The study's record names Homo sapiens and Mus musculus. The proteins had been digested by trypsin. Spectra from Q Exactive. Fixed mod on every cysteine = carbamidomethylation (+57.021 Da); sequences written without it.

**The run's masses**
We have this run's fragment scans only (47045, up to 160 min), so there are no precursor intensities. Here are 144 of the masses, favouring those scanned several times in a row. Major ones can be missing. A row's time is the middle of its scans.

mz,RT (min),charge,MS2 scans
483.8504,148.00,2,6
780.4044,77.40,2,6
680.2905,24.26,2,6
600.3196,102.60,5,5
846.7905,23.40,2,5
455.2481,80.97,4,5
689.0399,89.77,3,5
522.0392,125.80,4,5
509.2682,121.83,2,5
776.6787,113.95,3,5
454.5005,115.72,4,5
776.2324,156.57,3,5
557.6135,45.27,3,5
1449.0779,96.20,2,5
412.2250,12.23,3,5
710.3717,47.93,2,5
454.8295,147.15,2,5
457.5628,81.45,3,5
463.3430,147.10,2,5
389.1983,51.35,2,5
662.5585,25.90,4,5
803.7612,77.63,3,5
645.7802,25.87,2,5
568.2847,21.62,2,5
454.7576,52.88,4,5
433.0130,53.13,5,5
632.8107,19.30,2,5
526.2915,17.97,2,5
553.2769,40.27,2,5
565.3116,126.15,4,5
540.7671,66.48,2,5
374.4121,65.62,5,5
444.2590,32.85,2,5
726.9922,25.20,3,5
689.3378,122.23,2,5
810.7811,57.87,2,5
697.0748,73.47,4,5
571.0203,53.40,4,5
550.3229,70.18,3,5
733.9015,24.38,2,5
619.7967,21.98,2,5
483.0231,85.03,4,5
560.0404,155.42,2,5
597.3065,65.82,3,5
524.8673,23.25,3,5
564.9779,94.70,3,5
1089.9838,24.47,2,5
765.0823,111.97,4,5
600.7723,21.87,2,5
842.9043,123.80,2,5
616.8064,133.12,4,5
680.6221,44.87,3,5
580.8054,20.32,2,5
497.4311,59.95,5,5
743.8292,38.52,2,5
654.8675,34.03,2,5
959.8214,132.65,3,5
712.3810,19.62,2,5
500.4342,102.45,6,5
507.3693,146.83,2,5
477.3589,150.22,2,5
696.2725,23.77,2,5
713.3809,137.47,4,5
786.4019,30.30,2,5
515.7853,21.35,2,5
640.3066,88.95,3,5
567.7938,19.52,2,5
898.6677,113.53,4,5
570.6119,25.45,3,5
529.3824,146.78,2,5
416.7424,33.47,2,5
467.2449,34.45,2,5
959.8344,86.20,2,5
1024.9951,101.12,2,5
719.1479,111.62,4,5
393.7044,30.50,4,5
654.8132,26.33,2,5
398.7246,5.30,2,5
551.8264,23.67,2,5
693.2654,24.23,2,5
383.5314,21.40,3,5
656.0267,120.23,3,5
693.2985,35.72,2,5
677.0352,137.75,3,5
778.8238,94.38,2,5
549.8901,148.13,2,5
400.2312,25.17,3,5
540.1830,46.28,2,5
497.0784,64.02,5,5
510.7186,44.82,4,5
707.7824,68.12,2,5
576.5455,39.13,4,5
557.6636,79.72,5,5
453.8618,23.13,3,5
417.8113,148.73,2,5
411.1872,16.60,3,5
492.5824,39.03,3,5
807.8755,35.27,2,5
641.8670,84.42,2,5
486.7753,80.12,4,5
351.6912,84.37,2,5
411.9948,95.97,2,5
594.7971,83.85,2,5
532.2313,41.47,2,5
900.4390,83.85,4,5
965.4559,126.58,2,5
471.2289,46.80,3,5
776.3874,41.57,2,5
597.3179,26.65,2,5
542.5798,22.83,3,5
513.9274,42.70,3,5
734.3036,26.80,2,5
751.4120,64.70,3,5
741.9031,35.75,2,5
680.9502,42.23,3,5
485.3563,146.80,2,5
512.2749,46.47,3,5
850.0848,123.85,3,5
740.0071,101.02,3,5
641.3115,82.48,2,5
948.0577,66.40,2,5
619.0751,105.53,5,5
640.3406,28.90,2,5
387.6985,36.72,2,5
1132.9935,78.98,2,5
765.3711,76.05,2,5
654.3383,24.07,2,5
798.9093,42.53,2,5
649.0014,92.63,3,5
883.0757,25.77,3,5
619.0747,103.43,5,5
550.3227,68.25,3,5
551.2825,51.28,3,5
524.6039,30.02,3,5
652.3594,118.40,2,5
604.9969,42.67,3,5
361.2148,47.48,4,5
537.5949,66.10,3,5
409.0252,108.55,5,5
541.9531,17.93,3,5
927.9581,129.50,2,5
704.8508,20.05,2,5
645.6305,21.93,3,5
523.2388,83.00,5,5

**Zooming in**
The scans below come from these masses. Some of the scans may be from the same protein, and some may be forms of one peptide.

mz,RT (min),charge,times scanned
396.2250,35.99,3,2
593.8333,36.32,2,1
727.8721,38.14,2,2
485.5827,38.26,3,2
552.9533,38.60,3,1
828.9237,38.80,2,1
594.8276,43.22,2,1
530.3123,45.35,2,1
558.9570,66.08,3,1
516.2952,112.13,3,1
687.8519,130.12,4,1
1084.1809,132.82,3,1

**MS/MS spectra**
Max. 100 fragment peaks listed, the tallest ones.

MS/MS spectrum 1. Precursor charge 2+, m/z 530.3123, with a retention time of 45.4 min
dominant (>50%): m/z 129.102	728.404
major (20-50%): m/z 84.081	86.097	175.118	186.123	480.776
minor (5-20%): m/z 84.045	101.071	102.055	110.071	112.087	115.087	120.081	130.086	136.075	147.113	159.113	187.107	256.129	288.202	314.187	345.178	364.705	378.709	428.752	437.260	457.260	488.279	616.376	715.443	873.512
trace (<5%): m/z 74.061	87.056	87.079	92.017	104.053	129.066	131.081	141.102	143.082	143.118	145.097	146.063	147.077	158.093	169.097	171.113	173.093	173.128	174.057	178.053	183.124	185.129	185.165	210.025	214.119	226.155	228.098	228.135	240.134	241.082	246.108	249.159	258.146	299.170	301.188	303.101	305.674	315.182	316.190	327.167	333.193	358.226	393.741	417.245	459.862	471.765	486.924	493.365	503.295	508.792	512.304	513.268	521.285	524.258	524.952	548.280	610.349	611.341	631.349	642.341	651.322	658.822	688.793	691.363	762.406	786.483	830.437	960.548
Top hit: VSSAVKAELR
Confidence: 99%
Protein: Serine/threonine-protein phosphatase 2A 65 kDa regulatory subunit A alpha isoform (PPP2R1A, P30153)
Ion assignments: immonium K-NH3 = 84.08 | immonium L/I = 86.10 | y9^2 = 480.78 | y1 = 175.12 | y5 = 616.38 | y2 = 288.20 | y8^2 = 437.26 | immonium E = 102.06 | y4 = 488.28 | immonium E-H2O = 84.05 | y8 = 873.51 | b4 = 345.18 | a2 = 159.11 | b2 = 187.11 | y6 = 715.44 | immonium R-NH3 = 112.09 | b3-H2O = 256.13 | y7 = 786.48 | b4-H2O = 327.17 | b2-H2O = 169.10 | internal SSA-H2O = 228.10 | y1-NH3 = 158.09 | internal SAV = 258.15 | internal SAV-H2O = 240.13 | y7^2 = 393.74 | y6^2 = 358.23 | y9 = 960.55 | internal SSA = 246.11 | y3 = 417.25

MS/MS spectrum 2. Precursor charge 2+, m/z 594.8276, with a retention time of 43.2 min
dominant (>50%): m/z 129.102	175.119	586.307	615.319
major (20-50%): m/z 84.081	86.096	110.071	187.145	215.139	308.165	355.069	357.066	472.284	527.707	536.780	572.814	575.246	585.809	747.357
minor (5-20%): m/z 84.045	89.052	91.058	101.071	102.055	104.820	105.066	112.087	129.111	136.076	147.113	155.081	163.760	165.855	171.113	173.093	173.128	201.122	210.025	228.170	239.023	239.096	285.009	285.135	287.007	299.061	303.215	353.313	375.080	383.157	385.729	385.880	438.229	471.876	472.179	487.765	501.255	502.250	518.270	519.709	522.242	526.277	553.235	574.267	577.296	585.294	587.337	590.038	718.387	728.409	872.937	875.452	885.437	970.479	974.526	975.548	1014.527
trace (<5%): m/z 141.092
Top hit: TIVKCAVNQR
Confidence: 98%
Protein: Splicing factor 3B subunit 3 (SF3B3, Q15393)
Ion assignments: y1 = 175.12 | b2 = 215.14 | immonium K-NH3 = 84.08 | immonium L/I = 86.10 | y6 = 747.36 | a2 = 187.15 | y8^2 = 487.77 | y8 = 974.53 | immonium R-NH3 = 112.09 | y7^2 = 438.23 | y7 = 875.45 | immonium Q = 101.07 | immonium Q-NH3 = 84.05

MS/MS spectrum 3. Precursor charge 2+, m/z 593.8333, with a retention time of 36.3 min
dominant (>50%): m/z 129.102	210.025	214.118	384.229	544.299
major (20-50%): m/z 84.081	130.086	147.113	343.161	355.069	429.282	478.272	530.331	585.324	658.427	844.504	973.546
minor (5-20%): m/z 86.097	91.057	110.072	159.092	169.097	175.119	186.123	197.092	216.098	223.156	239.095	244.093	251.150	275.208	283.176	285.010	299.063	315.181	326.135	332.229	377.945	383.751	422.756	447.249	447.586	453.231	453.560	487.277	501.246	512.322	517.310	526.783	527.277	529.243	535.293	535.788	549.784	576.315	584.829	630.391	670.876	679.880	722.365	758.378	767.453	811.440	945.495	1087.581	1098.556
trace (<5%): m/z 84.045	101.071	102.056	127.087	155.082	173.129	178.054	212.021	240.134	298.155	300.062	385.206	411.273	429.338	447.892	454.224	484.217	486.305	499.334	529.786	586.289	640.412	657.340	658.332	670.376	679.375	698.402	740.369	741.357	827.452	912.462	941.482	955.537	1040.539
Top hit: VNEWKTPGKK
Confidence: 99%
Protein: Splicing factor 3B subunit 3 (SF3B3, Q15393)
Ion assignments: y1-H2O = 129.10 | y9^2 = 544.30 | b2 = 214.12 | y4 = 429.28 | y1 = 147.11 | b3 = 343.16 | y7 = 844.50 | y5 = 530.33 | y8 = 973.55 | immonium K-NH3 = 84.08 | y6 = 658.43 | y8-H2O^2 = 478.27 | prec-NH3^2 = 585.32 | y1-NH3 = 130.09 | prec-H2O^2 = 584.83 | internal NE = 244.09 | b6 = 758.38 | b2-NH3 = 197.09 | y9-NH3^2 = 535.79 | internal PGK = 283.18 | a2 = 186.12 | y5-H2O = 512.32 | immonium W = 159.09 | y8^2 = 487.28 | y7^2 = 422.76 | b3-NH3 = 326.14 | y9 = 1087.58 | internal WK = 315.18 | y9-H2O^2 = 535.29 | b4 = 529.24 | y2 = 275.21 | internal NE-CO = 216.10 | y3 = 332.23 | a4 = 501.25 | immonium E-H2O = 84.05 | internal PG = 155.08 | internal PG-CO = 127.09 | y8-H2O = 955.54 | immonium E = 102.06 | b6-NH3 = 741.36 | b5 = 657.34 | y4-H2O = 411.27 | b6-H2O = 740.37 | y6-H2O = 640.41 | b8 = 912.46

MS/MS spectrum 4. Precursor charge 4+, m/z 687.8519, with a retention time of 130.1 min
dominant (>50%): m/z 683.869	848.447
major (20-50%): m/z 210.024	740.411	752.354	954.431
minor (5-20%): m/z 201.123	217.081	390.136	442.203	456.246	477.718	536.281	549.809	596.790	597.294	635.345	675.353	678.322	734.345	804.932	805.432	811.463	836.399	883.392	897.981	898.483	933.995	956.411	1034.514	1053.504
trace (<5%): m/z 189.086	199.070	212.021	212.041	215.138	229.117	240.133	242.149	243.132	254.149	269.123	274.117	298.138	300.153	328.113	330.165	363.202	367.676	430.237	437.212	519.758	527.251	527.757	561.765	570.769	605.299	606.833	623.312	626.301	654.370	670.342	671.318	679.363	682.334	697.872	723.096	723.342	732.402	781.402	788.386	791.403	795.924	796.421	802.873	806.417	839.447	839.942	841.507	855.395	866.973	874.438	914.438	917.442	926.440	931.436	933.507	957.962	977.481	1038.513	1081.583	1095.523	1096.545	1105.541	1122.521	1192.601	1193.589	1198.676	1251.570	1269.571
Top hit: HGLEVSEMAVSELPGNPNAVWTVRR
Confidence: 99%
Protein: Splicing factor 3B subunit 3 (SF3B3, Q15393)
Ion assignments: y12^2 = 683.87 | y15^2 = 848.45 | b7 = 752.35 | b9 = 954.43 | y13^2 = 740.41 | b8 = 883.39 | y16^2 13C = 898.48 | y14^2 13C = 805.43 | y14^2 = 804.93 | y16^2 = 897.98 | internal SE = 217.08 | internal TV = 201.12 | b9^2 = 477.72 | y12-NH3^2 = 675.35 | y9^2 = 549.81 | b5 = 536.28 | y11^2 = 635.35 | b8^2 = 442.20 | y12^3 = 456.25 | b10 = 1053.50 | b7-H2O = 734.35 | y17^2 = 933.51 | b12 = 1269.57 | b4 = 437.21 | b6-H2O = 605.30 | b11-H2O = 1122.52 | internal PGN = 269.12 | y9-NH3 = 1081.58 | y14-NH3^2 = 796.42 | internal LE-CO = 215.14 | b6 = 623.31 | a8 = 855.40 | internal LE = 243.13 | internal EV = 229.12 | b10^2 13C = 527.76 | b11^2 = 570.77 | b12-H2O = 1251.57 | y15-NH3^2 = 839.94 | internal SE-H2O = 199.07 | b7-H2O^2 = 367.68 | b18^2 = 931.44 | a9 = 926.44 | internal SE-CO = 189.09 | internal SEL = 330.17 | y10^2 = 606.83 | b10^2 = 527.25 | internal GLE = 300.15 | y15-H2O^2 = 839.45 | y14-H2O^2 = 795.92 | b11-H2O^2 = 561.77

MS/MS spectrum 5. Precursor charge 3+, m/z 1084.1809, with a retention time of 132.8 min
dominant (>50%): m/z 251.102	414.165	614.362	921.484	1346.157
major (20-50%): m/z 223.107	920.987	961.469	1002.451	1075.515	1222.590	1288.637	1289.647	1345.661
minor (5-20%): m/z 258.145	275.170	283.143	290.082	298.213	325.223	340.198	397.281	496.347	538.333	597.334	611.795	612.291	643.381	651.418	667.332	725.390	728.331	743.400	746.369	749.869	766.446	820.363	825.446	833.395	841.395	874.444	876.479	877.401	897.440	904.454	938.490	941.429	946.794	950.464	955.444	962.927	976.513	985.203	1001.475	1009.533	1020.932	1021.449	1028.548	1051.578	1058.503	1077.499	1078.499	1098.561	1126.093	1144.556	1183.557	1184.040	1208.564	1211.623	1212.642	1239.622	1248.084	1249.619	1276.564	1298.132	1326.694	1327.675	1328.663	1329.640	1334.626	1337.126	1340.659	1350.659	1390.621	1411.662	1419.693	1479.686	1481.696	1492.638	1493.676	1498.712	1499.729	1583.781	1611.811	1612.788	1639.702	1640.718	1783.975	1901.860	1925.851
Top hit: SYYFPVKNVIDGDLCEQFNSMEPNKQK
Confidence: 99%
Protein: Splicing factor 3B subunit 3 (SF3B3, Q15393)
Ion assignments: b3 = 414.17 | y5 = 614.36 | b2 = 251.10 | a2 = 223.11 | y9 = 1075.52 | y10 = 1222.59 | y8 = 961.47 | y23^2 = 1345.66 | prec-NH3^3 = 1078.50 | internal PVK = 325.22 | internal PNK = 340.20 | b13 = 1498.71 | b9 = 1098.56 | y11 = 1350.66 | y6 = 743.40 | b15-H2O^2 = 877.40 | y7 = 874.44 | y13 13C = 1640.72 | b10 = 1211.62 | y16^2 = 962.93 | y23-NH3^2 = 1337.13 | y13^2 = 820.36 | b11 = 1326.69 | internal PVKNVI = 651.42 | b13-NH3 = 1481.70 | y9-NH3 = 1058.50 | b14 = 1611.81 | y20^2 = 1183.56 | y13 = 1639.70 | y5-NH3 = 597.33 | y2 = 275.17 | y2-NH3 = 258.15 | y12 = 1479.69 | internal PVKNV = 538.33 | y10^2 13C = 612.29 | y6-H2O = 725.39 | y10^2 = 611.80 | b13^2 = 749.87

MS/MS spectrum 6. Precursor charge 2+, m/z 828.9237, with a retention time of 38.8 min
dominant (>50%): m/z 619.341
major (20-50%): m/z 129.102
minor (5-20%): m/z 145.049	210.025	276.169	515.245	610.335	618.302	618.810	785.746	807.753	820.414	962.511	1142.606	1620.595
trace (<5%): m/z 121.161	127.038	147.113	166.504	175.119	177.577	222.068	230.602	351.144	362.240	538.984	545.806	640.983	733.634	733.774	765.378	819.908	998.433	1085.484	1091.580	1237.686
Top hit: KAEGEPQEESPLKSK
Confidence: 90%
Protein: Bcl-2-associated transcription factor 1 (BCLAF1, Q9NYF8)
Ion assignments: y1-H2O = 129.10 | y10 = 1142.61 | b5 = 515.25 | prec-NH3^2 = 820.41 | b9 = 998.43 | y1 = 147.11 | y3 = 362.24

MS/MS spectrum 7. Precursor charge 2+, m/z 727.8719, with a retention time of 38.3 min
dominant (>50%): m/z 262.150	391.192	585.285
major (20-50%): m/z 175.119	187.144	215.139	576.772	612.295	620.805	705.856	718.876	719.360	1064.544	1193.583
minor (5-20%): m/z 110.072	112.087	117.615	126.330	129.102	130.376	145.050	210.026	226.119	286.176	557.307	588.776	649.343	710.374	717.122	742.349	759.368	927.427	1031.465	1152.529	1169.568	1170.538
Top hit: TIAPQNAPRDESR
Confidence: 99%
Protein: Bcl-2-associated transcription factor 1 (BCLAF1, Q9NYF8)
Ion assignments: y2 = 262.15 | y3 = 391.19 | y10^2 = 585.29 | b2 = 215.14 | b10 = 1064.54 | b11 = 1193.58 | prec-NH3^2 = 719.36 | y10-NH3^2 = 576.77 | y1 = 175.12 | y11^2 = 620.81 | a2 = 187.14 | y11-NH3^2 = 612.30 | y10-NH3 = 1152.53 | y10 = 1169.57 | immonium R-NH3 = 112.09 | y6-NH3 = 742.35 | y8-NH3 = 927.43 | y6 = 759.37 | b3 = 286.18 | internal PQ = 226.12

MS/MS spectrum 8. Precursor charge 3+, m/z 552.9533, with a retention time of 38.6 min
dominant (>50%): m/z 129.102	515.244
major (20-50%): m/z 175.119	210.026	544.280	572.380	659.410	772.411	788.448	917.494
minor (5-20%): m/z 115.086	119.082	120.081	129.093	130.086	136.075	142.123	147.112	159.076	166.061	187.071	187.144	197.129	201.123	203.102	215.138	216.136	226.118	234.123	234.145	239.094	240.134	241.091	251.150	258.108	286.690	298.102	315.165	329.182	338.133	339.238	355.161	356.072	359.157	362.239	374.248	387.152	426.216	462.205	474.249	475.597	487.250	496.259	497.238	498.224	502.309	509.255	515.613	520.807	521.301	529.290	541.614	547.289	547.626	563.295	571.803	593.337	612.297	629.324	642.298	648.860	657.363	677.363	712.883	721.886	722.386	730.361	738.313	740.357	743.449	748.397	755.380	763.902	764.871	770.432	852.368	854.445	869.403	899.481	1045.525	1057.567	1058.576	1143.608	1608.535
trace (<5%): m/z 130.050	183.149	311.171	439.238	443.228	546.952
The same neutral mass as scan 6, at another charge and at about the same time. Recurring here: that scan's b5, y1 and y3.
Top hit: KAEGEPQEESPLKSK
Confidence: 99%
Protein: Bcl-2-associated transcription factor 1 (BCLAF1, Q9NYF8)
Ion assignments: y1-H2O = 129.10 | b5 = 515.24 | y5 = 572.38 | y6 = 659.41 | y8 = 917.49 | y7 = 788.45 | y5^2 = 286.69 | b7 = 740.36 | y1 = 147.11 | b5-H2O = 497.24 | y1-NH3 = 130.09 | y2 = 234.15 | b6 = 612.30 | internal PLK = 339.24 | b3 = 329.18 | y3 = 362.24 | y10^2 = 571.80 | b8 = 869.40 | prec-H2O^3 13C2 = 547.63 | internal EPQ = 355.16 | y14^2 = 764.87 | y7-H2O = 770.43 | b5-NH3 = 498.22 | y8-H2O = 899.48 | prec-H2O^3 13C = 547.29 | internal AEG = 258.11 | y10-NH3^2 = 563.30 | b8-NH3 = 852.37 | y2-H2O = 216.14 | internal QEE = 387.15 | a5 = 487.25 | prec-H2O^3 = 546.95 | b3-H2O = 311.17

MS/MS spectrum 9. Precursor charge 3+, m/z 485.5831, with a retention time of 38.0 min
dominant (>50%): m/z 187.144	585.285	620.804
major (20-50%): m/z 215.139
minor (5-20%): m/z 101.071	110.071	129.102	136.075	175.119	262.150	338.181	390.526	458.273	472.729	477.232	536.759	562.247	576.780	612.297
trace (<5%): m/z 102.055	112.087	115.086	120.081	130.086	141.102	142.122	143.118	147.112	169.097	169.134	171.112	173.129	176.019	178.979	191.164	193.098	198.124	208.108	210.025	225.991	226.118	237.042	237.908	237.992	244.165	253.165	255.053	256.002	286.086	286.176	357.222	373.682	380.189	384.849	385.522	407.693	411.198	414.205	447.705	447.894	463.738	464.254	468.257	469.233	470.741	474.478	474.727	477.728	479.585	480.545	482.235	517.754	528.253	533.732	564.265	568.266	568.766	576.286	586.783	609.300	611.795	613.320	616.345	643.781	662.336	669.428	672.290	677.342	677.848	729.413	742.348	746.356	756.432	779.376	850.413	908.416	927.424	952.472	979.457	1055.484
The same neutral mass as scan 7, in a different charge state and at about the same time. Shared peaks include scan 7's b2, b3, y1, y2, y10^2 and y11^2.
Top hit: TIAPQNAPRDESR
Confidence: 99%
Protein: Bcl-2-associated transcription factor 1 (BCLAF1, Q9NYF8)
Ion assignments: a2 = 187.14 | y11^2 = 620.80 | y10^2 = 585.29 | b2 = 215.14 | y2 = 262.15 | y10^3 = 390.53 | y1 = 175.12 | immonium Q = 101.07 | y9^2 = 536.76 | y8^2 = 472.73 | y12^2 13C = 677.85 | internal PQ = 226.12 | y12^2 = 677.34 | y6-NH3 = 742.35 | b3 = 286.18 | y11-H2O^2 = 611.80 | internal AP = 169.10 | y8-NH3 = 927.42 | immonium E = 102.06 | internal APQN = 411.20 | internal AP-CO = 141.10 | y11^3 = 414.21 | y9-NH3 = 1055.48 | y6^2 = 380.19 | y10-H2O^2 = 576.29 | immonium R-NH3 = 112.09 | internal PQ-CO = 198.12

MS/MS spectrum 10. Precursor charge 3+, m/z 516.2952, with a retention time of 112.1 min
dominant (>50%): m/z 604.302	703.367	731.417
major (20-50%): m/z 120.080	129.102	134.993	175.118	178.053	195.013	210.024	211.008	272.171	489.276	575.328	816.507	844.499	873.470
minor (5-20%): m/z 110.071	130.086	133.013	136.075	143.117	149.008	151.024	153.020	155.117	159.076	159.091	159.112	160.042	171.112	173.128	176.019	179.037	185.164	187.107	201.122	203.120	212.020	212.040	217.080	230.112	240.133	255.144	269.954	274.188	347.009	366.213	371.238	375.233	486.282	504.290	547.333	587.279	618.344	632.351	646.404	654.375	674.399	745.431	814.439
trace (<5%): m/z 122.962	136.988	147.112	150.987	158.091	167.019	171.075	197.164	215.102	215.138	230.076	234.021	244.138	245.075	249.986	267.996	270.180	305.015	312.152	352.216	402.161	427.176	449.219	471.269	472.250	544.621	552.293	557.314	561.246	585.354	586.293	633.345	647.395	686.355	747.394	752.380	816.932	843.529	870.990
Top hit: SRFLAVGLVDNTVR
Confidence: 99%
Protein: Splicing factor 3B subunit 3 (SF3B3, Q15393)
Ion assignments: y5 = 604.30 | b7 = 731.42 | y6 = 703.37 | b5 = 575.33 | b8 = 844.50 | y4 = 489.28 | y1 = 175.12 | immonium F = 120.08 | y8 = 873.47 | a8 = 816.51 | b6 = 674.40 | internal AV-CO = 143.12 | a6 = 646.40 | b4-H2O = 486.28 | a5 = 547.33 | internal VD-CO = 187.11 | b4 = 504.29 | internal TV = 201.12 | y5-NH3 = 587.28 | internal AV = 171.11 | y3 = 375.23 | b7^2 = 366.21 | y2 = 274.19 | internal TV-CO = 173.13 | b5-H2O = 557.31 | y1-NH3 = 158.09 | b2 = 244.14 | y5-H2O = 586.29 | y4-NH3 = 472.25 | internal VD = 215.10 | y4-H2O = 471.27 | internal DN = 230.08 | internal VGL = 270.18

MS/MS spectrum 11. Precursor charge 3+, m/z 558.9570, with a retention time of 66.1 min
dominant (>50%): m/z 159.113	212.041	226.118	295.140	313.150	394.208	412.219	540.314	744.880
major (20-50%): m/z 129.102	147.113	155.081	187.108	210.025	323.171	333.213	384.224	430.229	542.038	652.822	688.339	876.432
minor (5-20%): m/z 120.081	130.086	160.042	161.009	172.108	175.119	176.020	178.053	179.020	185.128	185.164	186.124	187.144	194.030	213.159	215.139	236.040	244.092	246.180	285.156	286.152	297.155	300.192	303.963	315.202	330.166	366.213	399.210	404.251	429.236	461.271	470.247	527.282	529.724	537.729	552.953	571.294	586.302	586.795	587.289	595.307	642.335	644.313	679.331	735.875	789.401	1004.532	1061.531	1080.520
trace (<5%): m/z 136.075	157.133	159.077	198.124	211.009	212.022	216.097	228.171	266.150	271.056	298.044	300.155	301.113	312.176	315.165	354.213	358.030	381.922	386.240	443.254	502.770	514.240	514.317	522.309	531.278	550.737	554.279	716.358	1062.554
Top hit: SVLADQGKSFATASHR
Confidence: 99%
Protein: Bcl-2-associated transcription factor 1 (BCLAF1, Q9NYF8)
Ion assignments: a2 = 159.11 | y14^2 = 744.88 | b2 = 187.11 | y13^2 = 688.34 | y8 = 876.43 | y12^2 = 652.82 | y5 = 571.29 | y1 = 175.12 | y11^2 = 595.31 | y6 = 642.34 | y3 = 399.21 | y11-NH3^2 = 586.80 | y4 = 470.25 | b3 = 300.19 | y11-H2O^2 = 586.30 | immonium F = 120.08 | y7 = 789.40 | y14-H2O^2 = 735.88 | prec-H2O^3 = 552.95 | y9 = 1004.53 | y5^2 = 286.15 | y12-NH3^2 = 644.31 | y13-H2O^2 = 679.33 | y2 = 312.18 | internal LAD = 300.16 | y10^2 = 531.28 | y9^2 = 502.77 | internal DQG = 301.11

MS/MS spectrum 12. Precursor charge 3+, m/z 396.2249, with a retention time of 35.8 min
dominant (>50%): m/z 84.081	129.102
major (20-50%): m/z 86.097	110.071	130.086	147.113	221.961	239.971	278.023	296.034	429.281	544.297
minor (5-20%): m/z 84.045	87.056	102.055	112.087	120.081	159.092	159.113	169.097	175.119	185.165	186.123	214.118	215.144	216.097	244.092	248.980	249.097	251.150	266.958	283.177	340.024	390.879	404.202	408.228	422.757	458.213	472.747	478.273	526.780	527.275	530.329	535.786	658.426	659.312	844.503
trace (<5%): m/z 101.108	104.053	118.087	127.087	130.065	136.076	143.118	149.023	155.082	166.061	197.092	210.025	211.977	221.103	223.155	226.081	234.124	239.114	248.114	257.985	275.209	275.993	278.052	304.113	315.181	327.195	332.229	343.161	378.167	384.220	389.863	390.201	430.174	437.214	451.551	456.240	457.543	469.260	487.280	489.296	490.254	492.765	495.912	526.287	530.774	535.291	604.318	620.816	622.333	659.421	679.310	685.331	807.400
Same neutral mass as scan 3, in a different charge state. The peaks in common include that scan's y3, y4, y5, y6, y7, y7^2, y8^2 and y9^2.
Top hit: VNEWKTPGKK
Confidence: 99%
Protein: Splicing factor 3B subunit 3 (SF3B3, Q15393)
Ion assignments: y1-H2O = 129.10 | immonium K-NH3 = 84.08 | y4 = 429.28 | y1 = 147.11 | y9^2 = 544.30 | y1-NH3 = 130.09 | y5 = 530.33 | y9-NH3^2 = 535.79 | b2 = 214.12 | immonium W = 159.09 | y8-H2O^2 = 478.27 | internal PGK = 283.18 | y7 = 844.50 | immonium E = 102.06 | immonium E-H2O = 84.05 | a2 = 186.12 | y7^2 = 422.76 | y6 = 658.43 | y4^2 = 215.14 | immonium N = 87.06 | internal NEW = 430.17 | b2-NH3 = 197.09 | y9-H2O^2 = 535.29 | b3 = 343.16 | immonium K = 101.11 | y8^2 = 487.28 | y2 = 275.21 | y3 = 332.23

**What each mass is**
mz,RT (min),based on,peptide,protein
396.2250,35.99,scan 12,VNEWKTPGKK,SF3B3
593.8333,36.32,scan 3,VNEWKTPGKK,SF3B3
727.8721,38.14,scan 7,TIAPQNAPRDESR,BCLAF1
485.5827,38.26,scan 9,TIAPQNAPRDESR,BCLAF1
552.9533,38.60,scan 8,KAEGEPQEESPLKSK,BCLAF1
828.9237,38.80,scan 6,KAEGEPQEESPLKSK,BCLAF1
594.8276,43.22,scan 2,TIVKCAVNQR,SF3B3
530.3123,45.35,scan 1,VSSAVKAELR,PPP2R1A
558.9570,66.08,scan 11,SVLADQGKSFATASHR,BCLAF1
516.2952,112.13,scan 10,SRFLAVGLVDNTVR,SF3B3
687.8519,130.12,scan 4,HGLEVSEMAVSELPGNPNAVWTVRR,SF3B3
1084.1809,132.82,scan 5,SYYFPVKNVIDGDLCEQFNSMEPNKQK,SF3B3

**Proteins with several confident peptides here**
- Scans 2, 3, 4, 5, 10 and 12: 5 peptides of Splicing factor 3B subunit 3 (SF3B3, Q15393). These scans cover residues 440-464, 533-552, 602-615 and 1165-1191 of its 1217 residues.
- Scans 6, 7, 8, 9 and 11: 3 peptides of Bcl-2-associated transcription factor 1 (BCLAF1, Q9NYF8). These scans cover residues 168-182, 304-316 and 414-429 of its 920 residues.